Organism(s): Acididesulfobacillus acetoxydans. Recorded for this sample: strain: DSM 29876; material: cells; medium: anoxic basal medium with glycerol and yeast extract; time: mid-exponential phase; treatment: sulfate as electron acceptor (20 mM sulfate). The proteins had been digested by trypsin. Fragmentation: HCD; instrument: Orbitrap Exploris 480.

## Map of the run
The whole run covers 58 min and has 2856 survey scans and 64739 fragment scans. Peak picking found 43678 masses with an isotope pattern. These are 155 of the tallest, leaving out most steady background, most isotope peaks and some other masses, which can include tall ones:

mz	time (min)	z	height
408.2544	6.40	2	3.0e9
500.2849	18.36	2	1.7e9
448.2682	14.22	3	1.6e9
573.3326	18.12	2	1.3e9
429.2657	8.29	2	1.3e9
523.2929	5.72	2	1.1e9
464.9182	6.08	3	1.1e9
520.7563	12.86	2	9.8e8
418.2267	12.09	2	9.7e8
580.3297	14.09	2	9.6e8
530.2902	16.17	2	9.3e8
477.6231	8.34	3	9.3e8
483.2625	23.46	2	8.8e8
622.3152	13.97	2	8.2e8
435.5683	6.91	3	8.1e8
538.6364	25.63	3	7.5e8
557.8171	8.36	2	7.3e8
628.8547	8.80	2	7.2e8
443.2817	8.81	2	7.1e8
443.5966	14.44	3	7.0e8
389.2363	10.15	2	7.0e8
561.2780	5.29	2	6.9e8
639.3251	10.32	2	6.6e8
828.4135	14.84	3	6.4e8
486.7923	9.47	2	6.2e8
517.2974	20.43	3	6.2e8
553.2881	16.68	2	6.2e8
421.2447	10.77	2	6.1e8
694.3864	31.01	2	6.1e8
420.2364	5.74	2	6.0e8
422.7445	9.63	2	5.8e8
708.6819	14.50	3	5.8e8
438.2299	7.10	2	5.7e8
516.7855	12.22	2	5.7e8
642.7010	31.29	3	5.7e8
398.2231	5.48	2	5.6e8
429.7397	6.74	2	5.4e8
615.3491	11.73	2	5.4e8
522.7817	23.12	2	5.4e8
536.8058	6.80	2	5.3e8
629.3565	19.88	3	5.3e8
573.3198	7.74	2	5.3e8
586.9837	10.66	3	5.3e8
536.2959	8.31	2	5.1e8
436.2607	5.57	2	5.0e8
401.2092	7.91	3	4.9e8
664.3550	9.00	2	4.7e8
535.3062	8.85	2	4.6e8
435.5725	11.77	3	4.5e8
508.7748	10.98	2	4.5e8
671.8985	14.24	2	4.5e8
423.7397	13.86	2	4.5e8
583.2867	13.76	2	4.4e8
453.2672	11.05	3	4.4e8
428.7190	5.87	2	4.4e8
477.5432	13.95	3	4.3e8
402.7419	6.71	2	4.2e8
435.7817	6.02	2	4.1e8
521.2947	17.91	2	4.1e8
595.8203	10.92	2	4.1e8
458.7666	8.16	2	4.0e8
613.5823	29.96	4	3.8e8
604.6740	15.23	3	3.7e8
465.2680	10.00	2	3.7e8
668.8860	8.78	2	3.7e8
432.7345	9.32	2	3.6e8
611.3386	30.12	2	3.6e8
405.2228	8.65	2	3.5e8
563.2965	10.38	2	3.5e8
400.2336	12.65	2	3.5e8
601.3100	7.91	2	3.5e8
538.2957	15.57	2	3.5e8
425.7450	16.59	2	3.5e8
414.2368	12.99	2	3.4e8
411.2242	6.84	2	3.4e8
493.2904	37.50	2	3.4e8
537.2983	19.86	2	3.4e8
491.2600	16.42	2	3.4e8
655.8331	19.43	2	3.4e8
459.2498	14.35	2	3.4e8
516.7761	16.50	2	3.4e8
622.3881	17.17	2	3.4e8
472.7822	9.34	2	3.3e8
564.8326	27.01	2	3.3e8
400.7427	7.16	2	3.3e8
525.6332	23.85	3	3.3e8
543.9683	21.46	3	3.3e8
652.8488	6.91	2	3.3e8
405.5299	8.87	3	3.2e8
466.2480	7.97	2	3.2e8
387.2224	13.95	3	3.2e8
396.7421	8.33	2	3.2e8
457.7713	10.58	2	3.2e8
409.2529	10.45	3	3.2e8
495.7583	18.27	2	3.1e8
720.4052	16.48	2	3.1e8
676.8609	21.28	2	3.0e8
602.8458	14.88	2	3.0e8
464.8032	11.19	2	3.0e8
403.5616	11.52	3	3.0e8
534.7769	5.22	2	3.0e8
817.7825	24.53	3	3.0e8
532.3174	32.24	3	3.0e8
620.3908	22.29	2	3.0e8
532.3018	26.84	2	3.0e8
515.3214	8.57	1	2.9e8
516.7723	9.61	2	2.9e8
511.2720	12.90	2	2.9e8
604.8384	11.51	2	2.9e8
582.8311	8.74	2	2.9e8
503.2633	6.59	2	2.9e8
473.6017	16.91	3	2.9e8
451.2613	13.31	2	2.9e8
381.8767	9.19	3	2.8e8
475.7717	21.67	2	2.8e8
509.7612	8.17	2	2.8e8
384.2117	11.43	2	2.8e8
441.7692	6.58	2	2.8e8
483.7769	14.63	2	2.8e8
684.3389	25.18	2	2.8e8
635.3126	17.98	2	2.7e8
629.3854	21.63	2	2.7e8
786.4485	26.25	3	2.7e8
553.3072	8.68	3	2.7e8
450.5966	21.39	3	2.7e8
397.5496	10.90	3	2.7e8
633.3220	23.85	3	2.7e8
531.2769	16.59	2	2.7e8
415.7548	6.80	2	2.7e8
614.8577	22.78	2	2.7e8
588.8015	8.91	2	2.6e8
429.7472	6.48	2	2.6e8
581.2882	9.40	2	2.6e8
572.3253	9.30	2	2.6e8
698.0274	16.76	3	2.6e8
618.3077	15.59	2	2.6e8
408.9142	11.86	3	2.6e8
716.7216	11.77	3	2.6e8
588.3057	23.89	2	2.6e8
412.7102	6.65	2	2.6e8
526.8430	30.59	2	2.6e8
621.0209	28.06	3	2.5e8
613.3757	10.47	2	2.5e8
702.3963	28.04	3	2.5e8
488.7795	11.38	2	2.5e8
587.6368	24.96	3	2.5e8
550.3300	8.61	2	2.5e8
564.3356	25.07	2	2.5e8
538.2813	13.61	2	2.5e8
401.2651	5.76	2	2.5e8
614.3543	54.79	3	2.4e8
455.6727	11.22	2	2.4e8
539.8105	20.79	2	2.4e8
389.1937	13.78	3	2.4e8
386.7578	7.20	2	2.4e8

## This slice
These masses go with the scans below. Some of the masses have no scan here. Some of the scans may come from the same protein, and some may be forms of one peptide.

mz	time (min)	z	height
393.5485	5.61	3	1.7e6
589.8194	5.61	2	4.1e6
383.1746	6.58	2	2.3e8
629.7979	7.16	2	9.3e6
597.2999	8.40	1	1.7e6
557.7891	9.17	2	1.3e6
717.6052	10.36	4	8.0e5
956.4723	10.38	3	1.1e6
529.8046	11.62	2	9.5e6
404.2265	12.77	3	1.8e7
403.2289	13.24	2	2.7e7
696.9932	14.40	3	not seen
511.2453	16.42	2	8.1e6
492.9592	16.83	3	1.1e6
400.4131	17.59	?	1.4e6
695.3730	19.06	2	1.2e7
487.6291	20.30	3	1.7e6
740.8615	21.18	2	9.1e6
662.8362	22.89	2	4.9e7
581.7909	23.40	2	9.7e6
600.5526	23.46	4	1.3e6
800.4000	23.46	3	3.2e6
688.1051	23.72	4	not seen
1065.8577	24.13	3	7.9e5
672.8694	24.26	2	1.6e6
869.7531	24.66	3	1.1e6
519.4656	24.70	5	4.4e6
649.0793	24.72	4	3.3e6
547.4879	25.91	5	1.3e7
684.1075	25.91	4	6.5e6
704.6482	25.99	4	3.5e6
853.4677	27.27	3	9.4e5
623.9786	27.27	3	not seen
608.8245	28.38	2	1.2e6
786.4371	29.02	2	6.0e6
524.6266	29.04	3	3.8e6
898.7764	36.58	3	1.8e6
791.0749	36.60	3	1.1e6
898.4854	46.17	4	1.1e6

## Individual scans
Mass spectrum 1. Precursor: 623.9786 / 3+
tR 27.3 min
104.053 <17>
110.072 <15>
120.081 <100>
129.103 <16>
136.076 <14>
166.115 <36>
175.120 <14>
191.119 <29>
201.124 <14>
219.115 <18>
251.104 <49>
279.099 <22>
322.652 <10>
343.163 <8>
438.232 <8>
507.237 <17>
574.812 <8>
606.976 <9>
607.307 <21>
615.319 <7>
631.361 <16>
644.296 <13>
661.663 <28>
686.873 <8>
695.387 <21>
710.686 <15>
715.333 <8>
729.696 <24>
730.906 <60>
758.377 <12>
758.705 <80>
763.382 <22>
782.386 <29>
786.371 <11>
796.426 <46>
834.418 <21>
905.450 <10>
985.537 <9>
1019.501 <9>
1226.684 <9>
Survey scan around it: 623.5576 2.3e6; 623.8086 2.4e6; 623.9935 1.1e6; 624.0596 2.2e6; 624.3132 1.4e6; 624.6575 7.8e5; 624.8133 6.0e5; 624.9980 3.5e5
Peak annotations:
175.120 → y1 +R
166.115 → y2(2+) +R
574.812 → y9(2+)
631.361 → y10(2+) +I
695.387 → y11(2+) +Q
730.906 → y12(2+) +A
796.426 → y13(2+) +M
279.099 → b2 +DY
686.873 → y11-NH3(2+)
251.104 → a2
104.053 → M immonium
120.081 → F immonium
136.076 → Y immonium
Likeliest peptide: DYMAQINEAKEFVRR, probability 0.90
Source protein: Purine nucleoside phosphorylase (DEACI_2543, A0A8S0W8U4)
Likely also present: GLLERIDTSVAAHSGMGR (3+), giving y5 507.237, y6 644.296, y7 715.333, y8 786.371, b9 985.537, b12 1226.684

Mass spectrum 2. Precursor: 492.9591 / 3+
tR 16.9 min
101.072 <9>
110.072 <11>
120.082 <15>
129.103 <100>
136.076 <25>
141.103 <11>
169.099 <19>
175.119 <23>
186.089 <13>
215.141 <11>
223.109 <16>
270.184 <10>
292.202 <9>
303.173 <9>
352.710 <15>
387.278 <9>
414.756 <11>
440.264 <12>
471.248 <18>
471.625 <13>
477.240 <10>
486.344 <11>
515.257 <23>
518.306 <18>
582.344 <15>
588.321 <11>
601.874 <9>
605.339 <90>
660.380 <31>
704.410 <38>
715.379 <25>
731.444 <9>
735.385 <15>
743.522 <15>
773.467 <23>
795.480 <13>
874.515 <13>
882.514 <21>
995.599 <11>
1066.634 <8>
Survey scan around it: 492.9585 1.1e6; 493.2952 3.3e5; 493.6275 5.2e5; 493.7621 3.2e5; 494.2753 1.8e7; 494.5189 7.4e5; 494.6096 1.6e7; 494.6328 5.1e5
Peak annotations:
518.306 → y4
605.339 → y5 +S
303.173 → y5(2+)
704.410 → y6 +V
352.710 → y6(2+)
874.515 → y8 +GL
660.380 → b6
773.467 → b7 +L
129.103 → y1-H2O
588.321 → y5-NH3
471.625 → prec-CH4SO(3+)
270.184 → GLV internal
101.072 → Q immonium
Likeliest peptide: M[Oxidation]KTILGLVSSQRK, probability 0.90
Source protein: Multimeric flavodoxin WrbA (DEACI_2590, A0A8S0W8M1)

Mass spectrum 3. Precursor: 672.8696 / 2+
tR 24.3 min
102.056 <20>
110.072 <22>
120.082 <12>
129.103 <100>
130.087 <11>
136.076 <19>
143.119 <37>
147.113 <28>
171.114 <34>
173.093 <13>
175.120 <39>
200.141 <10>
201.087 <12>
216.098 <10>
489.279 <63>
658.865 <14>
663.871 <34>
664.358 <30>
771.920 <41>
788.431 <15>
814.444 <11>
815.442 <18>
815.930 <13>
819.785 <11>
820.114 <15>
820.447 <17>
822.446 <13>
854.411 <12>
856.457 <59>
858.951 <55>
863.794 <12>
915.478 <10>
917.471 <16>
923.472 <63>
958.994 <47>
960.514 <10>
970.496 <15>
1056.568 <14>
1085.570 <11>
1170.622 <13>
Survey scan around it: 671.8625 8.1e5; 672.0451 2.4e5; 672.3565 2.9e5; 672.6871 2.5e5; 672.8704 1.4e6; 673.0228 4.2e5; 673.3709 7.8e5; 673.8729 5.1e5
Peak annotations:
175.120 → y1 +R
489.279 → y4 +NLS
788.431 → y7 +ALD
917.471 → y8 +E
856.457 → b8
970.496 → b9 +N
1170.622 → b11 +LS
663.871 → prec-H2O(2+)
664.358 → prec-NH3(2+)
102.056 → E immonium
Likeliest peptide: SAIREALDNLSR, probability 0.90
Source protein: Anthranilate phosphoribosyltransferase (trpD, A0A8S0WPN4)

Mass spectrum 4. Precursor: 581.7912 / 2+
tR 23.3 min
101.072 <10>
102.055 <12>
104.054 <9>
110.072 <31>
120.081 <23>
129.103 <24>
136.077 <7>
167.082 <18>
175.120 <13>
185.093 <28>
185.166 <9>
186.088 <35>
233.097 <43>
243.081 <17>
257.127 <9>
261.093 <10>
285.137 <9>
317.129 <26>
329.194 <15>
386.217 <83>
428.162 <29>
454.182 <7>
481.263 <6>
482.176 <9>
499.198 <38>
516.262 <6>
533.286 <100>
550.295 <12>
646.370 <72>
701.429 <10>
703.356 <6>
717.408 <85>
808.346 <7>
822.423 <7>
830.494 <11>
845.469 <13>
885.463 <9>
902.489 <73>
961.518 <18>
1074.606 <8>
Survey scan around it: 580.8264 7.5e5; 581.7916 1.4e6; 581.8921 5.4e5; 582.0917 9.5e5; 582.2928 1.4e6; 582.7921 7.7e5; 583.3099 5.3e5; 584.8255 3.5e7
Peak annotations:
175.120 → y1 +R
329.194 → y3 +PG
386.217 → y4 +G
533.286 → y5 +F
646.370 → y6 +L
717.408 → y7 +A
845.469 → y8 +Q
902.489 → y9 +G
261.093 → b2 +EM
516.262 → y5-NH3
885.463 → y9-NH3
243.081 → b2-H2O
428.162 → b4-H2O
499.198 → b5-H2O
102.055 → a1
233.097 → a2
186.088 → GQ internal
257.127 → GQA internal
317.129 → MGQ internal
101.072 → Q immonium
104.054 → M immonium
120.081 → F immonium
Likeliest peptide: EMGQALFGPGR, probability 0.99
Source protein: Multimeric flavodoxin WrbA (DEACI_2590, A0A8S0W8M1)

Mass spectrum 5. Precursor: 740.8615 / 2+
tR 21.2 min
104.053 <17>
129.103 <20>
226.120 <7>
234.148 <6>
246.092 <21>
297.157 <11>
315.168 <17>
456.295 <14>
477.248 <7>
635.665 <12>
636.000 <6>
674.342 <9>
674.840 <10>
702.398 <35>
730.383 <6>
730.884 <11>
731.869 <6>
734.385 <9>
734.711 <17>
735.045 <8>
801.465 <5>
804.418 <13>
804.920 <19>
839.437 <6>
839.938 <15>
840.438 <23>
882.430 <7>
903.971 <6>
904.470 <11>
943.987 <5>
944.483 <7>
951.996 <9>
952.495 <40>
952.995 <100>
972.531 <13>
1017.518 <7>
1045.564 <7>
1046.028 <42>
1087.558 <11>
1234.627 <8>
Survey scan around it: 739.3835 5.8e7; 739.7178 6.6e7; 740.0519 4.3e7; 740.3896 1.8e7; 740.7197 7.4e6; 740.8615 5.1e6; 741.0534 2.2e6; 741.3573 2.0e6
Peak annotations:
234.148 → y2 +SK
477.248 → y4 +GW
702.398 → y6 +PK
801.465 → y7 +V
972.531 → y9 +GN
1087.558 → y10 +D
1234.627 → y11 +F
674.840 → y12(2+) +N
246.092 → b2 +MN
129.103 → y1-H2O
104.053 → M immonium
Likeliest peptide: MNFDGNVPKGWSK at M+1, probability 0.99
Source protein: Ribonucleoside-diphosphate reductase (DEACI_0682, A0A8S0VVS0)

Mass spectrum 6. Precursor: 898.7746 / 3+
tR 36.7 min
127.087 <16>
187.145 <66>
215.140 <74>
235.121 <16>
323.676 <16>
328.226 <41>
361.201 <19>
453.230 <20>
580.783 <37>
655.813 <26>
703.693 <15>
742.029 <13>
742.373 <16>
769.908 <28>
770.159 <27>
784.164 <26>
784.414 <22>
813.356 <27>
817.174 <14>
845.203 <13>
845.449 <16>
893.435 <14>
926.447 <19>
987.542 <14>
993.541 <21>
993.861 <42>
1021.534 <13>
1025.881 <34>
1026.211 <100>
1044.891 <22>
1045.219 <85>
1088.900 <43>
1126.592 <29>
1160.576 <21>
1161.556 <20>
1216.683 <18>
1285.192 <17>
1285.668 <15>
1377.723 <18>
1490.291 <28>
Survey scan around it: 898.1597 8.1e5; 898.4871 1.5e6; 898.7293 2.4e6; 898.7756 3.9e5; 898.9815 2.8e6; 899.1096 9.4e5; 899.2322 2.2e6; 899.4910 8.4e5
Peak annotations:
361.201 → y2 +WR
323.676 → y4(2+) +RE
655.813 → y10(2+)
1161.556 → y19-NH3(2+)
Likeliest peptide: GANLDDLGLRFPDLSEGYDREWR, probability 0.60 or anything else, probability 0.40
Source protein: Purine nucleoside phosphorylase (DEACI_2543, A0A8S0W8U4), if the peptide is right

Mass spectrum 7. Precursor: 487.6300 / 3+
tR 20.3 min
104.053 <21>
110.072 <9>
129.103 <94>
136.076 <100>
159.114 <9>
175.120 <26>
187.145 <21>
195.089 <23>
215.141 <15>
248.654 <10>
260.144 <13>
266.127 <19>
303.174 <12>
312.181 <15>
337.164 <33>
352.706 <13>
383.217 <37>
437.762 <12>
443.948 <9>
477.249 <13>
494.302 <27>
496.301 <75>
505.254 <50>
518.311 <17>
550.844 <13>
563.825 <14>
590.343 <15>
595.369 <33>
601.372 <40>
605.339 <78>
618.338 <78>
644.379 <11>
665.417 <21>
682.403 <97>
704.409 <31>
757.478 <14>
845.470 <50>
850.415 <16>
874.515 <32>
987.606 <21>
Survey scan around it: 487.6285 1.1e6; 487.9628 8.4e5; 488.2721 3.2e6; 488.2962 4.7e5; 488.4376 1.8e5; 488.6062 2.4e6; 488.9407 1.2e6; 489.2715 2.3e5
Against scan 2, this peptide measures about 15.99 Da lighter. Recurring here: scan 2's y4, y5, y5(2+), y6, y6(2+) and y8. Moved by the same mass: scan 2's b6 to 644.379, b7 to 757.478.
Peak annotations:
518.311 → y4
605.339 → y5 +S
303.174 → y5(2+)
704.409 → y6 +V
352.706 → y6(2+)
874.515 → y8 +GL
437.762 → y8(2+)
987.606 → y9 +L
494.302 → y9(2+)
550.844 → y10(2+) +I
601.372 → y11(2+) +T
665.417 → y12(2+) +K
443.948 → y12(3+)
260.144 → b2 +MK
644.379 → b6
757.478 → b7 +L
129.103 → y1-H2O
104.053 → M immonium
Likeliest peptide: MKTILGLVSSQRK, probability 0.99
Source protein: Multimeric flavodoxin WrbA (DEACI_2590, A0A8S0W8M1)
Likely also present: GHAAPALYSVLAHR (3+), giving y1 175.120, b2 195.089, b3 266.127, y2 312.181, b4 337.164, y3 383.217, y4 496.301, b6 505.254, y5 595.369, b7 618.338, y6 682.403, y7 845.470

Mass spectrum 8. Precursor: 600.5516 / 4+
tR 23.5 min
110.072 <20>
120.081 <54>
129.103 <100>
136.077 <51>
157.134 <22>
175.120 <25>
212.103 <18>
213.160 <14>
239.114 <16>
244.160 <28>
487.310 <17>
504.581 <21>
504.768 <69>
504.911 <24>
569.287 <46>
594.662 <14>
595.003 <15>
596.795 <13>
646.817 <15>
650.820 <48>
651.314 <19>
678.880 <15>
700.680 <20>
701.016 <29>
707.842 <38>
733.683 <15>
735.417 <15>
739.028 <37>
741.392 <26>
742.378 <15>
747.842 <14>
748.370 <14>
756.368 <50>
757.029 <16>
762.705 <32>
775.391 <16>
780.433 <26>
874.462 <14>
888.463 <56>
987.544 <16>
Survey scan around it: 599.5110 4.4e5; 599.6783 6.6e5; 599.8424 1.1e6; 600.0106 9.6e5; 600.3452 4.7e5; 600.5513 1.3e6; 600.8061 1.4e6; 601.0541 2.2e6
Peak annotations:
175.120 → y1 +R
487.310 → y4 +GVR
244.160 → y4(2+)
504.768 → y9(2+)
569.287 → y10(2+) +E
650.820 → y11(2+) +Y
707.842 → y12(2+) +N
756.368 → y13(2+) +P
504.581 → y13(3+)
700.680 → y18(3+)
739.028 → y19(3+) +D
762.705 → y20(3+) +A
741.392 → b7
888.463 → b8 +F
748.370 → y6-NH3
157.134 → a2
212.103 → PN internal
120.081 → F immonium
136.077 → Y immonium
504.911 → y13(3+) 13C
701.016 → y18(3+) 13C
Likeliest peptide: LADERGVFPNYEGSVYDGVRR, probability 0.99
Source protein: Ribonucleoside-diphosphate reductase (DEACI_0682, A0A8S0VVS0)

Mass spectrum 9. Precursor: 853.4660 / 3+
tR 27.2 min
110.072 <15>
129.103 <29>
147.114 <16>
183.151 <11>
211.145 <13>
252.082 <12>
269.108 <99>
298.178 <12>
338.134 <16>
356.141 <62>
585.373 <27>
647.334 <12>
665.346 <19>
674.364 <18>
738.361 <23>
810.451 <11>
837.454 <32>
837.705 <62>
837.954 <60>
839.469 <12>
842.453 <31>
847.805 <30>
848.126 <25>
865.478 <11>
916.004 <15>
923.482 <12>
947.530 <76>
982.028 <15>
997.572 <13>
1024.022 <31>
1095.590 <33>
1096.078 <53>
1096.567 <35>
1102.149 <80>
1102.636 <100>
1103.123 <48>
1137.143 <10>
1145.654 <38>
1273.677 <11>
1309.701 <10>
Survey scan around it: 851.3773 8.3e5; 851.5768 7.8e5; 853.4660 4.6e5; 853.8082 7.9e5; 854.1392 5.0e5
Peak annotations:
147.114 → y1 +K
585.373 → y5
842.453 → y15(2+)
947.530 → y17(2+) +PI
1102.149 → y20(2+) +PLV
1145.654 → y21(2+) +S
269.108 → b2 +MH
356.141 → b3 +S
665.346 → b6 +PLV
837.954 → b15(2+)
129.103 → y1-H2O
810.451 → y7-NH3
1137.143 → y21-NH3(2+)
338.134 → b3-H2O
647.334 → b6-H2O
847.805 → prec-NH3(3+)
183.151 → PL-CO internal
211.145 → PL internal
298.178 → SPL internal
110.072 → H immonium
Likeliest peptide: MHSPLVPIPPRASQYGIEPELVK, probability 0.90
Source protein: Uncharacterized protein (DEACI_1577, A0A8S0WN10)

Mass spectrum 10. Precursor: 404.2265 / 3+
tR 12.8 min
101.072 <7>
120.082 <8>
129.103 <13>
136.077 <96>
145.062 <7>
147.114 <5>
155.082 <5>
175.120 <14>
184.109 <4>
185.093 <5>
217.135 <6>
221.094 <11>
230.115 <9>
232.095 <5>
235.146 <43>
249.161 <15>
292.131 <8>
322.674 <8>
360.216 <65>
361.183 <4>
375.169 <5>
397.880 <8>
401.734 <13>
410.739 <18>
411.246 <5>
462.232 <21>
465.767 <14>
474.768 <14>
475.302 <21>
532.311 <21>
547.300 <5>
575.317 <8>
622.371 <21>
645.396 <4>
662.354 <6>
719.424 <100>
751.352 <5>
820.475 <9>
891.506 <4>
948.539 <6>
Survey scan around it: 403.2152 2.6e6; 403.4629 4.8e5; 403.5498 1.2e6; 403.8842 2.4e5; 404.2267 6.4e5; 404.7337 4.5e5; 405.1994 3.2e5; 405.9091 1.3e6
Peak annotations:
175.120 → y1 +R
475.302 → y4 +ATK
622.371 → y5 +F
719.424 → y6 +P
360.216 → y6(2+)
820.475 → y7 +T
410.739 → y7(2+)
891.506 → y8 +A
948.539 → y9 +G
474.768 → y9(2+)
401.734 → y7-H2O(2+)
465.767 → y9-H2O(2+)
547.300 → y10-H2O(2+)
235.146 → a2
221.094 → YG internal
230.115 → GAT internal
292.131 → YGA internal
120.082 → F immonium
136.077 → Y immonium
Likeliest peptide: VYGATPFATKR, probability 0.99
Source protein: Uncharacterized protein (DEACI_0266, A0A8S0X2Z7)

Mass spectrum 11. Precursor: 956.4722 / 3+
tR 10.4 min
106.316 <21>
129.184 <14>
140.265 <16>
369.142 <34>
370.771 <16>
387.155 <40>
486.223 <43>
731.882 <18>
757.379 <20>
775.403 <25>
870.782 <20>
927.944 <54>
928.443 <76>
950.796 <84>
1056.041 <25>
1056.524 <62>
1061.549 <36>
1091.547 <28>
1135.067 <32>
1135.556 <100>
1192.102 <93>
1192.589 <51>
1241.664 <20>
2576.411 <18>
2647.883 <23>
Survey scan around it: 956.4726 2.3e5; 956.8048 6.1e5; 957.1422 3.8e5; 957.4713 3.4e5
Peak annotations:
775.403 → y8
1061.549 → y11 +GQT
927.944 → y20(2+)
1056.041 → y23(2+) +GAK
1091.547 → y24(2+) +A
1135.067 → y25(2+) +S
387.155 → b3 +EEQ
486.223 → b4 +V
757.379 → b7 +LSA
369.142 → b3-H2O
950.796 → prec-NH3(3+)
928.443 → y20(2+) 13C
Likeliest peptide: EEQVLSAGAKPSAGSEAGHGQTGVTGSQAR, probability 0.90
Source protein: Ribonucleoside-diphosphate reductase (DEACI_0682, A0A8S0VVS0)

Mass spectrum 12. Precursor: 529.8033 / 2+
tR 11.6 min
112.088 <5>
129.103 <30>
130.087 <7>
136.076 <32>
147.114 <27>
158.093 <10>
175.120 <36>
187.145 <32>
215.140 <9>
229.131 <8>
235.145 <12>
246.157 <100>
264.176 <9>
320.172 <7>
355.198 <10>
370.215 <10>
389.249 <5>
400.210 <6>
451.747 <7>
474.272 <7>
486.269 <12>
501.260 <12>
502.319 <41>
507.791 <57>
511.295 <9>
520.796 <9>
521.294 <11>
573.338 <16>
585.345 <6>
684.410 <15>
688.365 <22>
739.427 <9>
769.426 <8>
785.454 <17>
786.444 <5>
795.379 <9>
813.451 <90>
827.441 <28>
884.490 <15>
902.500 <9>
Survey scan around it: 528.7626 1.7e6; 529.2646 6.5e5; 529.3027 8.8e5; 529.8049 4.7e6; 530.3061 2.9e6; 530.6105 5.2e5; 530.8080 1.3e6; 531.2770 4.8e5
Peak annotations:
175.120 → y1 +R
246.157 → y2 +A
474.272 → y4 +VE
573.338 → y5 +V
688.365 → y6 +D
215.140 → b2 +TI
486.269 → b4 +RD
585.345 → b5 +V
684.410 → b6 +V
813.451 → b7 +E
884.490 → b8 +A
158.093 → y1-NH3
229.131 → y2-NH3
827.441 → y7-NH3
187.145 → a2
785.454 → a7
520.796 → prec-H2O(2+)
521.294 → prec-NH3(2+)
112.088 → R-NH3 immonium
Likeliest peptide: TIRDVVEAR, probability 0.99
Source protein: Uncharacterized protein (DEACI_1577, A0A8S0WN10)

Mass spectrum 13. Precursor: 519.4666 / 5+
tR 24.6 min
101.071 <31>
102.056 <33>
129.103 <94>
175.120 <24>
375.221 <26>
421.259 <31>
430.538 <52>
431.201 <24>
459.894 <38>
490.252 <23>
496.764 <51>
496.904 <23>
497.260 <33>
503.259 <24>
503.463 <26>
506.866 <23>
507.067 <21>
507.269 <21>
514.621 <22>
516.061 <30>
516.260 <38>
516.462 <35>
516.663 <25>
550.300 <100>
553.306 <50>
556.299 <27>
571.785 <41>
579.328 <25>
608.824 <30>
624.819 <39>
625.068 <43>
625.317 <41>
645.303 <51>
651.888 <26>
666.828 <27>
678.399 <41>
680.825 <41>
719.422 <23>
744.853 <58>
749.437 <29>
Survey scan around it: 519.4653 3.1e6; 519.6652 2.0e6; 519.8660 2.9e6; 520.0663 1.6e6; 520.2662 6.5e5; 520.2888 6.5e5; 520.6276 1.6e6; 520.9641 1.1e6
Peak annotations:
175.120 → y1 +R
421.259 → y3 +FV
550.300 → y4 +E
678.399 → y5 +K
749.437 → y6 +A
375.221 → y6(2+)
496.764 → y8(2+) +NE
553.306 → y9(2+) +I
579.328 → b5
490.252 → b8(2+) +ERD
571.785 → b9(2+) +Y
645.303 → b10(2+) +M[Oxidation]
430.538 → b10(3+)
680.825 → b11(2+) +A
744.853 → b12(2+) +Q
496.904 → b12(3+)
608.824 → y10-NH3(2+)
516.061 → prec-NH3(5+)
101.071 → Q immonium
102.056 → E immonium
516.260 → prec-NH3(5+) 13C
516.462 → prec-NH3(5+) 13C2
516.663 → prec-NH3(5+) 13C3
Likeliest peptide: PIRPDERDYM[Oxidation]AQINEAKEFVR, probability 0.99
Source protein: Purine nucleoside phosphorylase (DEACI_2543, A0A8S0W8U4)

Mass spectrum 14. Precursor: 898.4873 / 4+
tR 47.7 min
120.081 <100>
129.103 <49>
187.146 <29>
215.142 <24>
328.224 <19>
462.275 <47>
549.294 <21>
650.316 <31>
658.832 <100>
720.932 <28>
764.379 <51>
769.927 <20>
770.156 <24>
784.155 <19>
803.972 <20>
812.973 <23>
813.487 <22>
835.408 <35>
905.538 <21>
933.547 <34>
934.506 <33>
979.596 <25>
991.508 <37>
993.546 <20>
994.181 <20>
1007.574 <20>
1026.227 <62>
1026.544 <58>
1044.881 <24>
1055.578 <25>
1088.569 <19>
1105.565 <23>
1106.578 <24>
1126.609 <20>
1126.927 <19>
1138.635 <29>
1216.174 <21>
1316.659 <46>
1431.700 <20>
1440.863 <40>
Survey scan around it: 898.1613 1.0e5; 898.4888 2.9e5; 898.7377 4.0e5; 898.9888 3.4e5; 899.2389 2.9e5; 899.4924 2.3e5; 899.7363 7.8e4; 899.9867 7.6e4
Peak annotations:
549.294 → y5
764.379 → y7 +SQ
934.506 → y9 +GL
991.508 → y10 +G
1105.565 → y11 +N
1316.659 → y13 +PN
658.832 → y13(2+)
1431.700 → y14 +D
462.275 → b4
1440.863 → b13
720.932 → b13(2+)
812.973 → b15(2+) +PS
933.547 → b18(2+) +IAG
129.103 → y1-H2O
650.316 → y13-NH3(2+)
803.972 → b15-H2O(2+)
120.081 → F immonium
Likeliest peptide: KYVAPDLKLIDLAPSIAGFFDPNNGGLSQTAETK, probability 0.90
Source protein: Uncharacterized protein (DEACI_0266, A0A8S0X2Z7)

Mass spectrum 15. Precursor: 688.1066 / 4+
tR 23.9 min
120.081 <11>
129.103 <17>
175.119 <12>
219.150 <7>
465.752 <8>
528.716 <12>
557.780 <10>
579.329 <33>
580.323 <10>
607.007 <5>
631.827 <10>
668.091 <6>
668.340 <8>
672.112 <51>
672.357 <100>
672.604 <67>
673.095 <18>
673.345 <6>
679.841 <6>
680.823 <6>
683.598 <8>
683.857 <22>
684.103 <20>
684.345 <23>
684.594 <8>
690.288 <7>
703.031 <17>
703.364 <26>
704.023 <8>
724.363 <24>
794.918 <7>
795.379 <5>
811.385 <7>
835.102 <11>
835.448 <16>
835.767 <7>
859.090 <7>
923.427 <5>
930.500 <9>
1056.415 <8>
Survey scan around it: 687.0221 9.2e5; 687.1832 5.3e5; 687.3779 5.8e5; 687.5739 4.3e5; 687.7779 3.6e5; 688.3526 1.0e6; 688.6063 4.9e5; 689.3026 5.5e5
Against scan 13, this peptide measures about 156.10 Da heavier. Recurring here: that scan's b5, b11(2+) and y1.
Peak annotations:
175.119 → y1 +R
724.363 → y17(3+)
579.329 → b5
680.823 → b11(2+)
859.090 → b21(3+)
683.598 → prec-H2O(4+)
683.857 → prec-NH3(4+)
120.081 → F immonium
684.103 → prec-NH3(4+) 13C
Likeliest peptide: PIRPDERDYM[Oxidation]AQINEAKEFVRR, probability 0.60 or anything else, probability 0.40
Source protein: Purine nucleoside phosphorylase (DEACI_2543, A0A8S0W8U4), if the peptide is right

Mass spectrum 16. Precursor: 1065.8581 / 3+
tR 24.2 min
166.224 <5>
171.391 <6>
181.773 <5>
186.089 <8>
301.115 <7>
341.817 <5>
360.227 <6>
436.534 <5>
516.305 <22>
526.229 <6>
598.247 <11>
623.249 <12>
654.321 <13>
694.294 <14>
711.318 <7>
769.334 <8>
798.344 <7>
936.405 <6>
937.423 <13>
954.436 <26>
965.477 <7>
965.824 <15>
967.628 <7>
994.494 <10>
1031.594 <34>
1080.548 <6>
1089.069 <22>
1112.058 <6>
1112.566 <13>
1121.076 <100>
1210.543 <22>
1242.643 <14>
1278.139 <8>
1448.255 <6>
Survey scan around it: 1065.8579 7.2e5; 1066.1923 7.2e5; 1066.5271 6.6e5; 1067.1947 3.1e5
Peak annotations:
360.227 → y3 +NVK
1031.594 → y9
516.305 → y9(2+)
994.494 → y19(2+)
1121.076 → y22(2+) +PGV
1242.643 → y25(2+) +SGV
1278.139 → y26(2+) +A
186.089 → b2 +GQ
301.115 → b3 +D
526.229 → b6 +PAG
711.318 → b8 +NA
798.344 → b9 +S
954.436 → b11 +GV
1089.069 → y22-CH4SO(2+)
1112.058 → y22-H2O(2+)
1112.566 → y22-NH3(2+)
623.249 → b7-NH3
694.294 → b8-NH3
936.405 → b11-H2O
937.423 → b11-NH3
Likeliest peptide: GQDPAGNASGVPGVGGDDLNGVNDPSLKM[Oxidation]VNVK at M+1, probability 0.85 or anything else, probability 0.15
Source protein: Ribonucleoside-diphosphate reductase (DEACI_0682, A0A8S0VVS0)

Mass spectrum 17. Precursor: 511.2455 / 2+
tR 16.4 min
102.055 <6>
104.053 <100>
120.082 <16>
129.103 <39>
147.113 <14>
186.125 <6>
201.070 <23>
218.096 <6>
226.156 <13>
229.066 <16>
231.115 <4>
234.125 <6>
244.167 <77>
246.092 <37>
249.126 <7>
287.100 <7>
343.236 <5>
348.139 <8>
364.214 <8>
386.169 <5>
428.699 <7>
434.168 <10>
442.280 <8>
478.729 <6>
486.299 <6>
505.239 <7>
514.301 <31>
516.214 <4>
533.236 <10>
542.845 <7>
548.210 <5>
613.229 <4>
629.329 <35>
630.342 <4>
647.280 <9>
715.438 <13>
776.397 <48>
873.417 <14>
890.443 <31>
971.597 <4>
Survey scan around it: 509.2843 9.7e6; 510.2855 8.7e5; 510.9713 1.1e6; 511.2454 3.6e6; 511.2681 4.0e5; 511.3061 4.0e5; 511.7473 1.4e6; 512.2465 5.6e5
Peak annotations:
147.113 → y1 +K
244.167 → y2 +P
343.236 → y3 +V
514.301 → y5 +GN
629.329 → y6 +D
776.397 → y7 +F
890.443 → y8 +N
246.092 → b2 +MN
129.103 → y1-H2O
226.156 → y2-H2O
873.417 → y8-NH3
229.066 → b2-NH3
218.096 → a2
287.100 → DGN internal
386.169 → DGNV internal
434.168 → NFDG internal
104.053 → M immonium
120.082 → F immonium
Likeliest peptide: MNFDGNVPK, probability 0.99
Source protein: Ribonucleoside-diphosphate reductase (DEACI_0682, A0A8S0VVS0)

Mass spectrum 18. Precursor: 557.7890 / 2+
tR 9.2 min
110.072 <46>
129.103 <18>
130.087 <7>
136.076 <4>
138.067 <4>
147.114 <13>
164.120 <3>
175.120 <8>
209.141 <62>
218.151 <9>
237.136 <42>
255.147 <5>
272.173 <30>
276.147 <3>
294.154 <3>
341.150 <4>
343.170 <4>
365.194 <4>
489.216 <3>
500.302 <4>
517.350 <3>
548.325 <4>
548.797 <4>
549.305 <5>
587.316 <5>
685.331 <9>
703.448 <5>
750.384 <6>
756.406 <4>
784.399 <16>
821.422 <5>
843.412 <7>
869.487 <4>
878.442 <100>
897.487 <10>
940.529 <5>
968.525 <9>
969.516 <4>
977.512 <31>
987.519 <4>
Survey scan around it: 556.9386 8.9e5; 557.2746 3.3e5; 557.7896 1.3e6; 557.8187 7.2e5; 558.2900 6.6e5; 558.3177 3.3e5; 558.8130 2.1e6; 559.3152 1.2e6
Peak annotations:
175.120 → y1 +R
272.173 → y2 +P
587.316 → y5 +SVE
750.384 → y6 +Y
821.422 → y7 +A
878.442 → y8 +G
977.512 → y9 +V
237.136 → b2 +HV
294.154 → b3 +G
365.194 → b4 +A
843.412 → b8
255.147 → y2-NH3
276.147 → b3-H2O
209.141 → a2
110.072 → H immonium
136.076 → Y immonium
Likeliest peptide: HVGAYSVEPR, probability 0.99
Source protein: Alpha/Beta hydrolase fold (DEACI_1583, A0A8S0W3G0)
Likely also present: DVERGQVLAK (2+), giving y1 147.114, y2 218.151, b6 685.331, b7 784.399, b8 897.487, b9 968.525

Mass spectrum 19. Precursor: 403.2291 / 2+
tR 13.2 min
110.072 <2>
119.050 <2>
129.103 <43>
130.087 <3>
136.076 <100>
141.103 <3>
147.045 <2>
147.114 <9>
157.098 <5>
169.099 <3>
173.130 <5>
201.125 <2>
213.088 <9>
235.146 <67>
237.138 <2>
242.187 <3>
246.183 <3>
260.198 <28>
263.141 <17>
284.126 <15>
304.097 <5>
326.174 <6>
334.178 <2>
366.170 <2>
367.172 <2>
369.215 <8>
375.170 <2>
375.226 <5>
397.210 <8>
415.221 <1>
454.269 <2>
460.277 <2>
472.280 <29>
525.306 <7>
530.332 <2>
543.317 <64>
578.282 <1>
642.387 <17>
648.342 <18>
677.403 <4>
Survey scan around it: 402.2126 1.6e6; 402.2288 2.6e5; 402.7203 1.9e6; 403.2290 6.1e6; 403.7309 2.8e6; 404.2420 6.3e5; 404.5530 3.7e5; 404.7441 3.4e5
Peak annotations:
147.114 → y1 +K
260.198 → y2 +L
375.226 → y3 +D
472.280 → y4 +P
543.317 → y5 +A
642.387 → y6 +V
263.141 → b2 +YV
334.178 → b3 +A
129.103 → y1-H2O
130.087 → y1-NH3
242.187 → y2-H2O
454.269 → y4-H2O
525.306 → y5-H2O
235.146 → a2
141.103 → AP-CO internal
169.099 → AP internal
213.088 → PD internal
284.126 → APD internal
326.174 → PDL internal
397.210 → APDL internal
136.076 → Y immonium
Likeliest peptide: YVAPDLK, probability 0.99
Source protein: Uncharacterized protein (DEACI_0266, A0A8S0X2Z7)

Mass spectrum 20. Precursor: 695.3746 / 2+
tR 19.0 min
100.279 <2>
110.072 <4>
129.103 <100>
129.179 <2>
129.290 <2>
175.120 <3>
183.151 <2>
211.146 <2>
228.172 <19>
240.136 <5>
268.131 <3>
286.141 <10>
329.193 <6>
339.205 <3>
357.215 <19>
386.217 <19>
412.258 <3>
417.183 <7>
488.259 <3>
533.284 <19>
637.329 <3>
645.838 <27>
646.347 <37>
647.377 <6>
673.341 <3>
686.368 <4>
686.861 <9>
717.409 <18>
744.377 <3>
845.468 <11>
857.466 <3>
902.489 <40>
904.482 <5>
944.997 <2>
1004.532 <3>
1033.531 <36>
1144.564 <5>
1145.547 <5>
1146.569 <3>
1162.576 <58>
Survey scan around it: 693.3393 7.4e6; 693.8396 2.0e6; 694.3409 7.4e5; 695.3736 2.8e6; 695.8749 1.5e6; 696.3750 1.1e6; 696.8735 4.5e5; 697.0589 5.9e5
Compared with scan 4, the neutral mass is about 227.17 Da heavier. The peaks in common include that scan's y1, y3, y4, y5, y7, y8 and y9. Moved by the same mass: that scan's b2 to 488.259 (b4 here).
Peak annotations:
175.120 → y1 +R
329.193 → y3 +PG
386.217 → y4 +G
533.284 → y5 +F
717.409 → y7 +AL
845.468 → y8 +Q
902.489 → y9 +G
1033.531 → y10 +M
1162.576 → y11 +E
645.838 → y12(2+) +K
228.172 → b2 +VK
357.215 → b3 +E
488.259 → b4 +M
673.341 → b6 +GQ
744.377 → b7 +A
857.466 → b8 +L
1004.532 → b9 +F
1144.564 → y11-H2O
1145.547 → y11-NH3
637.329 → y12-NH3(2+)
211.146 → b2-NH3
339.205 → b3-H2O
686.368 → prec-H2O(2+)
686.861 → prec-NH3(2+)
Likeliest peptide: VKEMGQALFGPGR, probability 0.99
Source protein: Multimeric flavodoxin WrbA (DEACI_2590, A0A8S0W8M1)

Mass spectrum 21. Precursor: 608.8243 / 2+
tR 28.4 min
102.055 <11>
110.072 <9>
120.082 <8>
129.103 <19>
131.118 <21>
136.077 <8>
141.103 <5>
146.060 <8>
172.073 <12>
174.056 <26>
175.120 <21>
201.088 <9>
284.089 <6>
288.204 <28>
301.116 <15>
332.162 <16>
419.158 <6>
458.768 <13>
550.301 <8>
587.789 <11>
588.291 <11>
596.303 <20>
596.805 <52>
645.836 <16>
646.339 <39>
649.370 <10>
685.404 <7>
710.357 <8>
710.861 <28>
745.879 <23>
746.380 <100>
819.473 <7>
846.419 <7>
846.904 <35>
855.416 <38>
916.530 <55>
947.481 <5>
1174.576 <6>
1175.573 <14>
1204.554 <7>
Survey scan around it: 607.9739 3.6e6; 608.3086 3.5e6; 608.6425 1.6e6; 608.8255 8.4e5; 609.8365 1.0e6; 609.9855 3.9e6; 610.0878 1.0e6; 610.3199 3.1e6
Peak annotations:
175.120 → y1 +R
550.301 → y4 +FLD
649.370 → y5 +V
819.473 → y7 +GI
916.530 → y8 +P
458.768 → y8(2+)
172.073 → b2 +NG
301.116 → b3 +E
284.089 → b3-NH3
102.055 → E immonium
120.082 → F immonium
Likeliest peptide: NGEPGIVFLDR, probability 0.99
Source protein: Ribonucleoside-diphosphate reductase (DEACI_0682, A0A8S0VVS0)

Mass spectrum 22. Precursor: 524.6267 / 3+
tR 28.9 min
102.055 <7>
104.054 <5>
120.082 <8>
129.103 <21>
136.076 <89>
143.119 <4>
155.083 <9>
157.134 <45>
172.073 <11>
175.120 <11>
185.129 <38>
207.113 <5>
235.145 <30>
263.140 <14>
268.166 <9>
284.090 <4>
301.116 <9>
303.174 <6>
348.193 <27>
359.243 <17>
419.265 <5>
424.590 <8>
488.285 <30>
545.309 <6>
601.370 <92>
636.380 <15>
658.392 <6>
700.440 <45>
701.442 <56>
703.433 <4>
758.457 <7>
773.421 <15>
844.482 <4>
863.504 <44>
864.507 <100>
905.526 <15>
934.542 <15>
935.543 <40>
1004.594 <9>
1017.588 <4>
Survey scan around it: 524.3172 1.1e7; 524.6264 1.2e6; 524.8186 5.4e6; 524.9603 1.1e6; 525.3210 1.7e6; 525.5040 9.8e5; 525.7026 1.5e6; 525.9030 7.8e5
Compared with scan 21, this peptide measures about 355.22 Da heavier. The peaks in common include scan 21's b2 and b3. Moved by the same mass, divided by the ion's charge: scan 21's y4 to 905.526 (y7 here), y5 to 1004.594 (y8 here), y8(2+) to 636.380 (y11(2+) here).
Peak annotations:
758.457 → y6
905.526 → y7 +F
1004.594 → y8 +V
636.380 → y11(2+) +PGI
424.590 → y11(3+)
172.073 → b2 +NG
301.116 → b3 +E
129.103 → y1-H2O
284.090 → b3-NH3
102.055 → E immonium
120.082 → F immonium
Likeliest peptide: NGEPGIVFLDRLNK, probability 0.90
Source protein: Ribonucleoside-diphosphate reductase (DEACI_0682, A0A8S0VVS0)
Likely also present: LAYVLEAIR (2+), giving y1 175.120, b2 185.129, b3 348.193, y3 359.243, y4 488.285, y5 601.370, y6 700.440, y7 863.504, y8 934.542

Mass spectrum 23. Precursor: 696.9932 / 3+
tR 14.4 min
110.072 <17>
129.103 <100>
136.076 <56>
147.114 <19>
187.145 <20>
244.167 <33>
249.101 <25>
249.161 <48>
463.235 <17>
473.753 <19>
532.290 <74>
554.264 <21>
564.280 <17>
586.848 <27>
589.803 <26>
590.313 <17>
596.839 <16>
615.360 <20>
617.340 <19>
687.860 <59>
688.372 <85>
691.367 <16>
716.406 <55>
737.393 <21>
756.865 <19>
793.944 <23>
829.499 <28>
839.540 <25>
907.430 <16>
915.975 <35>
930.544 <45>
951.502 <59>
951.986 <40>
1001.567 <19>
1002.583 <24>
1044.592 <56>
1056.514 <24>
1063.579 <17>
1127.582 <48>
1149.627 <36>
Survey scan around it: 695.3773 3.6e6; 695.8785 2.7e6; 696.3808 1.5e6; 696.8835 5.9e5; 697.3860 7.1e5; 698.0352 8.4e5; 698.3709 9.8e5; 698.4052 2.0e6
Peak annotations:
147.114 → y1 +K
1056.514 → y11
756.865 → y16(2+)
129.103 → y1-H2O
249.161 → a2
110.072 → H immonium
136.076 → Y immonium
Likeliest peptide: YIDNANGN[Deamidated]GLAGNGLHESGSK, probability 0.25 or YIDNAN[Deamidated]GNGLAGNGLHESGSK, probability 0.25 or anything else, probability 0.50
Localization is not certain.
Source protein: Ribonucleoside-diphosphate reductase (DEACI_0682, A0A8S0VVS0), if the peptide is right

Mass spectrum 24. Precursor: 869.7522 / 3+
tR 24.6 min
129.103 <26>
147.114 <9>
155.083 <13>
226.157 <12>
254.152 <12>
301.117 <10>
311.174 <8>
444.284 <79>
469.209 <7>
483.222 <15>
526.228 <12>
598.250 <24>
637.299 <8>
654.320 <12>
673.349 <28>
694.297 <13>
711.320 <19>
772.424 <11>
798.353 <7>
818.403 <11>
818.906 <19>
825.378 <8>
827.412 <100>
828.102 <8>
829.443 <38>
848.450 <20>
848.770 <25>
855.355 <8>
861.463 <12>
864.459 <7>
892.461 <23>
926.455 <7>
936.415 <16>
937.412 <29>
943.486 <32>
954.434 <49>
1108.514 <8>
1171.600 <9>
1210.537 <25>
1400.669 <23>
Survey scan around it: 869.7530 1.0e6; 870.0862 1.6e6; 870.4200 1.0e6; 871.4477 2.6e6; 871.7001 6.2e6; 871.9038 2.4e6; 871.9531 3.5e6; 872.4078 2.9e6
Peak annotations:
147.114 → y1 +K
444.284 → y4 +PSL
673.349 → y6 +ND
772.424 → y7 +V
829.443 → y8 +G
943.486 → y9 +N
1171.600 → y11 +DL
1400.669 → y14 +GGD
827.412 → y17(2+) +PGV
301.117 → b3 +GQD
469.209 → b5 +PA
526.228 → b6 +G
798.353 → b9 +NAS
855.355 → b10 +G
954.434 → b11 +V
1108.514 → b13 +PG
129.103 → y1-H2O
926.455 → y9-NH3
818.403 → y17-H2O(2+)
818.906 → y17-NH3(2+)
936.415 → b11-H2O
937.412 → b11-NH3
155.083 → PG internal
254.152 → GVP internal
311.174 → GVPG internal
483.222 → PGVGGD internal
Likeliest peptide: GQDPAGNASGVPGVGGDDLNGVNDPSLK, probability 0.99
Source protein: Ribonucleoside-diphosphate reductase (DEACI_0682, A0A8S0VVS0)

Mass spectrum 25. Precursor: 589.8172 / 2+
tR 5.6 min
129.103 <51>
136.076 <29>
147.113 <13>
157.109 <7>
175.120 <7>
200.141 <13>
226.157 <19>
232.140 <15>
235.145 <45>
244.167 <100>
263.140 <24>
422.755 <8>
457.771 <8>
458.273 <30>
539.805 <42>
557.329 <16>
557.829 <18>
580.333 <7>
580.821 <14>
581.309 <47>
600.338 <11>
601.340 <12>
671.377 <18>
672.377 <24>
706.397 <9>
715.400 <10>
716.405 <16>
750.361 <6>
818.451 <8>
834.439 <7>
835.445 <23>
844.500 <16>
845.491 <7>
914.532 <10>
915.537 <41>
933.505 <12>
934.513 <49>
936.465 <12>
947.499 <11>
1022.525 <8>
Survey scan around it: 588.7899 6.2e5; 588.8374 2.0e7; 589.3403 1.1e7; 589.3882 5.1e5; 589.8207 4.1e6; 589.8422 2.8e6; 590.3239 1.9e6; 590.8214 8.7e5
Peak annotations:
175.120 → y1 +R
232.140 → y2 +G
1022.525 → y8
818.451 → b6
947.499 → b7 +E
157.109 → y1-H2O
672.377 → b5-NH3
581.309 → prec-NH3(2+)
136.076 → Y immonium
Likeliest peptide: RYLKQEEGR, probability 0.90
Source protein: Ribonucleoside-diphosphate reductase (DEACI_0682, A0A8S0VVS0)
Likely also present: VYAKKDEVPK (2+), giving y1 147.113, y2 244.167, b2 263.140, y6 715.400, b7 834.439, y8 914.532, b8 933.505

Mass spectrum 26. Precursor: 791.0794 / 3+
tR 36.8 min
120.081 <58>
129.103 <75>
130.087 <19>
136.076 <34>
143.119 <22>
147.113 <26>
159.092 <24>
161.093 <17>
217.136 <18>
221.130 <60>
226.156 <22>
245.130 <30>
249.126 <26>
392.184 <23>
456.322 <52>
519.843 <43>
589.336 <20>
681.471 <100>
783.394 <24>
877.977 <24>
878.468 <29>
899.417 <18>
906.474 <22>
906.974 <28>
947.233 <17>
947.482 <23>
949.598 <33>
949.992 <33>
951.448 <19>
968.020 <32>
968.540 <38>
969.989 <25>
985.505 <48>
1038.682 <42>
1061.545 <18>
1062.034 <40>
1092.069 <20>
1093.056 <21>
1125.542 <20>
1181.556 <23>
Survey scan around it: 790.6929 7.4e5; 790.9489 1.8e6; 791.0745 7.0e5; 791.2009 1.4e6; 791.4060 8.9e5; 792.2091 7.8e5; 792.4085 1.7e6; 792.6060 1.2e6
Peak annotations:
147.113 → y1 +K
906.474 → y17(2+)
949.992 → y18(2+) +S
985.505 → y19(2+) +A
1092.069 → y22(2+) +GGV
129.103 → y1-H2O
130.087 → y1-NH3
161.093 → a2
120.081 → F immonium
906.974 → y17(2+) 13C
Likeliest peptide: STGGVASGPVSFMKVFNSATEAVK, probability 0.90
Source protein: Ribonucleoside-diphosphate reductase (DEACI_0682, A0A8S0VVS0)

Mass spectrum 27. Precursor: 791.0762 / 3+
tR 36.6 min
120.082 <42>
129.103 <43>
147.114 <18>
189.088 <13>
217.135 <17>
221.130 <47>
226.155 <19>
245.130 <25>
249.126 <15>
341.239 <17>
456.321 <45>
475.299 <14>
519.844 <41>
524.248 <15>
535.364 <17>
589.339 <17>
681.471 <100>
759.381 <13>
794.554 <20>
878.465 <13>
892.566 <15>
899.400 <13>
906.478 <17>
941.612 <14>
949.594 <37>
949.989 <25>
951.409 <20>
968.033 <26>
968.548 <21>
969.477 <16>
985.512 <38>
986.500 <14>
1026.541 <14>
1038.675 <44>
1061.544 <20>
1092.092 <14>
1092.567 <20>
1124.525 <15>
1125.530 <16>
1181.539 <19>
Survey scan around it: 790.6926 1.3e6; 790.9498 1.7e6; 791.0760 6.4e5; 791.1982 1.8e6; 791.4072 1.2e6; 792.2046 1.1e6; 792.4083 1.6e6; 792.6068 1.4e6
The same precursor as scan 26 and at about the same time. Recurring here: scan 26's y1, y17(2+), y18(2+) and y19(2+).
Peak annotations:
147.114 → y1 +K
906.478 → y17(2+)
949.989 → y18(2+) +S
985.512 → y19(2+) +A
189.088 → b2 +ST
129.103 → y1-H2O
1026.541 → y20-NH3(2+)
120.082 → F immonium
Likeliest peptide: STGGVASGPVSFMKVFNSATEAVK, probability 0.60 or anything else, probability 0.40
Source protein: Ribonucleoside-diphosphate reductase (DEACI_0682, A0A8S0VVS0), if the peptide is right
Likely also present: TFSTPHGGGGPGAGPVGVKEFLAPFLPKPLVK (4+), giving b2 249.126, y4 456.321, y6 681.471, y7 794.554, y9 1038.675, b13 1124.525, b14 1181.539

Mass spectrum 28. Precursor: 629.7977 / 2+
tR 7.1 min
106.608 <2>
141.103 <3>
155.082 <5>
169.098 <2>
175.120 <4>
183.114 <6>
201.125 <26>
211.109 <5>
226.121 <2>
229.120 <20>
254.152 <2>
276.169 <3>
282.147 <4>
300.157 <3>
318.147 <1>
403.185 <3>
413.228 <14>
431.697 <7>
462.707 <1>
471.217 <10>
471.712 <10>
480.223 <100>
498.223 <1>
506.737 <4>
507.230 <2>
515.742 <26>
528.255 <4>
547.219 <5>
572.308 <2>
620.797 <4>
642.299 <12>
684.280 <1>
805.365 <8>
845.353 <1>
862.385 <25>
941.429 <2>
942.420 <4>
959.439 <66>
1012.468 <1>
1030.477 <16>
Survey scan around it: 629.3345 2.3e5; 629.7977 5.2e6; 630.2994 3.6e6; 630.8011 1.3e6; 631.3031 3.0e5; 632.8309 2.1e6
Peak annotations:
175.120 → y1 +R
276.169 → y2 +T
413.228 → y3 +H
528.255 → y4 +D
642.299 → y5 +N
805.365 → y6 +Y
403.185 → y6(2+)
862.385 → y7 +G
431.697 → y7(2+)
959.439 → y8 +P
480.223 → y8(2+)
1030.477 → y9 +A
515.742 → y9(2+)
229.120 → b2 +EV
300.157 → b3 +A
845.353 → y7-NH3
941.429 → y8-H2O
942.420 → y8-NH3
471.217 → y8-H2O(2+)
471.712 → y8-NH3(2+)
1012.468 → y9-H2O
506.737 → y9-H2O(2+)
507.230 → y9-NH3(2+)
211.109 → b2-H2O
282.147 → b3-H2O
201.125 → a2
620.797 → prec-H2O(2+)
141.103 → AP-CO internal
155.082 → PG internal
169.098 → AP internal
226.121 → APG internal
318.147 → PGY internal
547.219 → PGYND internal
684.280 → PGYNDH internal
Likeliest peptide: EVAPGYNDHTR, probability 0.99
Source protein: Catalase (DEACI_1296, A0A8S0VWA6)

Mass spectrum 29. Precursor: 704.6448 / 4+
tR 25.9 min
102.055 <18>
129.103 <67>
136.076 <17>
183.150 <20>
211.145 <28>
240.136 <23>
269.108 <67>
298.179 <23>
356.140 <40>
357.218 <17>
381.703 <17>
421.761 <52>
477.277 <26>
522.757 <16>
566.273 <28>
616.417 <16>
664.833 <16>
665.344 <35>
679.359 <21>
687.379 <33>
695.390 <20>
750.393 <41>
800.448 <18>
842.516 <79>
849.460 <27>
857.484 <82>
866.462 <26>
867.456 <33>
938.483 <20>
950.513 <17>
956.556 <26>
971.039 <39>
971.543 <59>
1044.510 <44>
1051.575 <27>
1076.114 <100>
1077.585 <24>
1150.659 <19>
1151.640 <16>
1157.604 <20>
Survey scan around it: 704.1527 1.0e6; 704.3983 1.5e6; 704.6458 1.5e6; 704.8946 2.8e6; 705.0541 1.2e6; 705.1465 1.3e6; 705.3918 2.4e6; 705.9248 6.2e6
Against scan 9, this peptide measures about 257.17 Da heavier. Shared peaks include scan 9's b2, b3 and b6. Shifted by that mass, divided by the ion's charge: that scan's y15(2+) to 971.039 (y17(2+) here), y17(2+) to 1076.114 (y19(2+) here).
Peak annotations:
616.417 → y5
842.516 → y7 +PE
421.761 → y7(2+)
971.543 → y8 +E
971.039 → y17(2+)
1076.114 → y19(2+) +PI
269.108 → b2 +MH
356.140 → b3 +S
566.273 → b5 +PL
665.344 → b6 +V
381.703 → b7(2+) +P
866.462 → b16(2+)
477.277 → y8-H2O(2+)
857.484 → b8-H2O
1051.575 → b10-H2O
183.150 → PL-CO internal
211.145 → PL internal
298.179 → SPL internal
102.055 → E immonium
136.076 → Y immonium
Likeliest peptide: MHSPLVPIPPRASQYGIEPELVKTR, probability 0.90
Source protein: Uncharacterized protein (DEACI_1577, A0A8S0WN10)
Likely also present: IKNLEVNGKPVKDTDVLTVAINNYR (4+), giving y5 679.359, y6 750.393, y7 849.460, y8 950.513

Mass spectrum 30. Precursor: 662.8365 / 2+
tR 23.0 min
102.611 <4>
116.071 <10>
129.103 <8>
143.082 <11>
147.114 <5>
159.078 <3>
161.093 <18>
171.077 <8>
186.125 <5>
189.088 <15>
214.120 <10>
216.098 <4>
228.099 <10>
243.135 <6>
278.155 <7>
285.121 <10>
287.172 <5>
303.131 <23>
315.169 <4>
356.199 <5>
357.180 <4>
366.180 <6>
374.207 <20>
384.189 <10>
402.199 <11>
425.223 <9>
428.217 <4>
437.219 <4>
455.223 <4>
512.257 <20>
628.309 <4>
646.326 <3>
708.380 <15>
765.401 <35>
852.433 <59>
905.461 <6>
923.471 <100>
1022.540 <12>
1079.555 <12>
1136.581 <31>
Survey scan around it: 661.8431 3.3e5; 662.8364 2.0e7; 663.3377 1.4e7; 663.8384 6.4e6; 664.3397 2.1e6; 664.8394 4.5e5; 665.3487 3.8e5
Peak annotations:
147.114 → y1 +K
278.155 → y2 +M
425.223 → y3 +F
512.257 → y4 +S
708.380 → y6 +PV
765.401 → y7 +G
852.433 → y8 +S
923.471 → y9 +A
1022.540 → y10 +V
1079.555 → y11 +G
1136.581 → y12 +G
189.088 → b2 +ST
303.131 → b4 +GG
402.199 → b5 +V
129.103 → y1-H2O
905.461 → y9-H2O
171.077 → b2-H2O
228.099 → b3-H2O
285.121 → b4-H2O
384.189 → b5-H2O
455.223 → b6-H2O
161.093 → a2
374.207 → a5
159.078 → TG internal
214.120 → GGV internal
216.098 → TGG internal
315.169 → TGGV internal
Likeliest peptide: STGGVASGPVSFMK, probability 0.99
Source protein: Ribonucleoside-diphosphate reductase (DEACI_0682, A0A8S0VVS0)

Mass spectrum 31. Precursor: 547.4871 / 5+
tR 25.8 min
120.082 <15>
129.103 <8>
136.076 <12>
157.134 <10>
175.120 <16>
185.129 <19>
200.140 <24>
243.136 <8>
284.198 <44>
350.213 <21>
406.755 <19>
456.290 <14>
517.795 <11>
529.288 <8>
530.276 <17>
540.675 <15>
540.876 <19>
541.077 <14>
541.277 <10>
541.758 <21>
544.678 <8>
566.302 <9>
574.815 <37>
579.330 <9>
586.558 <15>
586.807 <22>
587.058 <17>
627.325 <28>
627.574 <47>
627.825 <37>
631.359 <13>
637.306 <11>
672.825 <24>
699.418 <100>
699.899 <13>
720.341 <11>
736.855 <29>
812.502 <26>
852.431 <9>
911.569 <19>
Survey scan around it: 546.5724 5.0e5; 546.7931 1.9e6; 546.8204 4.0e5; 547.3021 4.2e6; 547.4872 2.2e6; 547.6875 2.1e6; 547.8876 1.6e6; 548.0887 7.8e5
Relative to scan 1, this peptide measures about 863.49 Da heavier. Shared peaks include that scan's y1, y9(2+) and y10(2+).
Peak annotations:
175.120 → y1 +R
517.795 → y8(2+)
574.815 → y9(2+) +N
631.359 → y10(2+) +I
579.330 → b5
637.306 → b10(2+)
672.825 → b11(2+) +A
736.855 → b12(2+) +Q
566.302 → y9-NH3(2+)
120.082 → F immonium
136.076 → Y immonium
Likeliest peptide: PIRPDERDYMAQINEAKEFVRR, probability 0.90
Source protein: Purine nucleoside phosphorylase (DEACI_2543, A0A8S0W8U4)

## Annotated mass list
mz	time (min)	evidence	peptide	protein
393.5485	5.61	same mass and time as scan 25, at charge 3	RYLKQEEGR	Ribonucleoside-diphosphate reductase (A0A8S0VVS0)
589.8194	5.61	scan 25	RYLKQEEGR	Ribonucleoside-diphosphate reductase (A0A8S0VVS0)
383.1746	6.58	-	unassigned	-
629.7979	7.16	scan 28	EVAPGYNDHTR	Catalase (A0A8S0VWA6)
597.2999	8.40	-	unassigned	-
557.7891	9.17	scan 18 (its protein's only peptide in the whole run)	HVGAYSVEPR	Alpha/Beta hydrolase fold (A0A8S0W3G0) (rests on one peptide)
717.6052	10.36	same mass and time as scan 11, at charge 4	EEQVLSAGAKPSAGSEAGHGQTGVTGSQAR	Ribonucleoside-diphosphate reductase (A0A8S0VVS0)
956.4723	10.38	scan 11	EEQVLSAGAKPSAGSEAGHGQTGVTGSQAR	Ribonucleoside-diphosphate reductase (A0A8S0VVS0)
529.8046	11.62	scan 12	TIRDVVEAR	Uncharacterized protein (A0A8S0WN10)
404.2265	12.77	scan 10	VYGATPFATKR	Uncharacterized protein (A0A8S0X2Z7)
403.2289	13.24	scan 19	YVAPDLK	Uncharacterized protein (A0A8S0X2Z7)
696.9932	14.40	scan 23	YIDNANGN[Deamidated]GLAGNGLHESGSK (only a guess)	Ribonucleoside-diphosphate reductase (A0A8S0VVS0), if the peptide is right
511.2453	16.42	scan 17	MNFDGNVPK	Ribonucleoside-diphosphate reductase (A0A8S0VVS0)
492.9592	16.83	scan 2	M[Oxidation]KTILGLVSSQRK	Multimeric flavodoxin WrbA (A0A8S0W8M1)
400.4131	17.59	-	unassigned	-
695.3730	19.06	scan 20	VKEMGQALFGPGR	Multimeric flavodoxin WrbA (A0A8S0W8M1)
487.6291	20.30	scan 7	MKTILGLVSSQRK	Multimeric flavodoxin WrbA (A0A8S0W8M1)
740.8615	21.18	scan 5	MNFDGNVPKGWSK at M+1	Ribonucleoside-diphosphate reductase (A0A8S0VVS0)
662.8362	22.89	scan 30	STGGVASGPVSFMK	Ribonucleoside-diphosphate reductase (A0A8S0VVS0)
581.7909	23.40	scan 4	EMGQALFGPGR	Multimeric flavodoxin WrbA (A0A8S0W8M1)
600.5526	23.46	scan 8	LADERGVFPNYEGSVYDGVRR	Ribonucleoside-diphosphate reductase (A0A8S0VVS0)
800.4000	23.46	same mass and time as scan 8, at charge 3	LADERGVFPNYEGSVYDGVRR	Ribonucleoside-diphosphate reductase (A0A8S0VVS0)
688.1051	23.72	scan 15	PIRPDERDYM[Oxidation]AQINEAKEFVRR (uncertain)	Purine nucleoside phosphorylase (A0A8S0W8U4), if the peptide is right
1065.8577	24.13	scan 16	GQDPAGNASGVPGVGGDDLNGVNDPSLKM[Oxidation]VNVK at M+1	Ribonucleoside-diphosphate reductase (A0A8S0VVS0)
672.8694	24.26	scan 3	SAIREALDNLSR	trpD
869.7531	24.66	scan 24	GQDPAGNASGVPGVGGDDLNGVNDPSLK	Ribonucleoside-diphosphate reductase (A0A8S0VVS0)
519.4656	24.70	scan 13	PIRPDERDYM[Oxidation]AQINEAKEFVR	Purine nucleoside phosphorylase (A0A8S0W8U4)
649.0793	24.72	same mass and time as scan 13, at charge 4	PIRPDERDYM[Oxidation]AQINEAKEFVR	Purine nucleoside phosphorylase (A0A8S0W8U4)
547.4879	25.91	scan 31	PIRPDERDYMAQINEAKEFVRR	Purine nucleoside phosphorylase (A0A8S0W8U4)
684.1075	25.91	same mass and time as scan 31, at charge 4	PIRPDERDYMAQINEAKEFVRR	Purine nucleoside phosphorylase (A0A8S0W8U4)
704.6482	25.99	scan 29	MHSPLVPIPPRASQYGIEPELVKTR	Uncharacterized protein (A0A8S0WN10)
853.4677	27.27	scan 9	MHSPLVPIPPRASQYGIEPELVK	Uncharacterized protein (A0A8S0WN10)
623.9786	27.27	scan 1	DYMAQINEAKEFVRR	Purine nucleoside phosphorylase (A0A8S0W8U4)
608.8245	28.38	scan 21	NGEPGIVFLDR	Ribonucleoside-diphosphate reductase (A0A8S0VVS0)
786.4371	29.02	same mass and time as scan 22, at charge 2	NGEPGIVFLDRLNK	Ribonucleoside-diphosphate reductase (A0A8S0VVS0)
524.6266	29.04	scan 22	NGEPGIVFLDRLNK	Ribonucleoside-diphosphate reductase (A0A8S0VVS0)
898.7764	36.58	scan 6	GANLDDLGLRFPDLSEGYDREWR (uncertain)	Purine nucleoside phosphorylase (A0A8S0W8U4), if the peptide is right
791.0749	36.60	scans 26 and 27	STGGVASGPVSFMKVFNSATEAVK	Ribonucleoside-diphosphate reductase (A0A8S0VVS0)
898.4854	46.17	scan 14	KYVAPDLKLIDLAPSIAGFFDPNNGGLSQTAETK	Uncharacterized protein (A0A8S0X2Z7)

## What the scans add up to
- Scans 1, 13 and 31: 3 peptides of Purine nucleoside phosphorylase (DEACI_2543, A0A8S0W8U4). These scans cover residues 2-23 of its 279 residues. Scans 6 and 15 may belong here too.
- Scans 2, 4, 7 and 20: 3 peptides of Multimeric flavodoxin WrbA (DEACI_2590, A0A8S0W8M1). These scans cover residues 1-13 and 170-182 of its 291 residues.
- Scans 5, 8, 11, 16, 17, 21, 22, 24, 25, 26 and 30: 11 peptides of Ribonucleoside-diphosphate reductase (DEACI_0682, A0A8S0VVS0). These scans cover residues 1-13, 27-35, 146-169, 255-268, 766-786, 939-968 and 1118-1150 of its 1198 residues. Scans 23 and 27 may belong here too.
- Scans 9, 12 and 29: 3 peptides of Uncharacterized protein (DEACI_1577, A0A8S0WN10). These scans cover residues 1-25 and 103-111 of its 473 residues.
- Scans 10, 14 and 19: 3 peptides of Uncharacterized protein (DEACI_0266, A0A8S0X2Z7). These scans cover residues 118-151 and 254-264 of its 264 residues.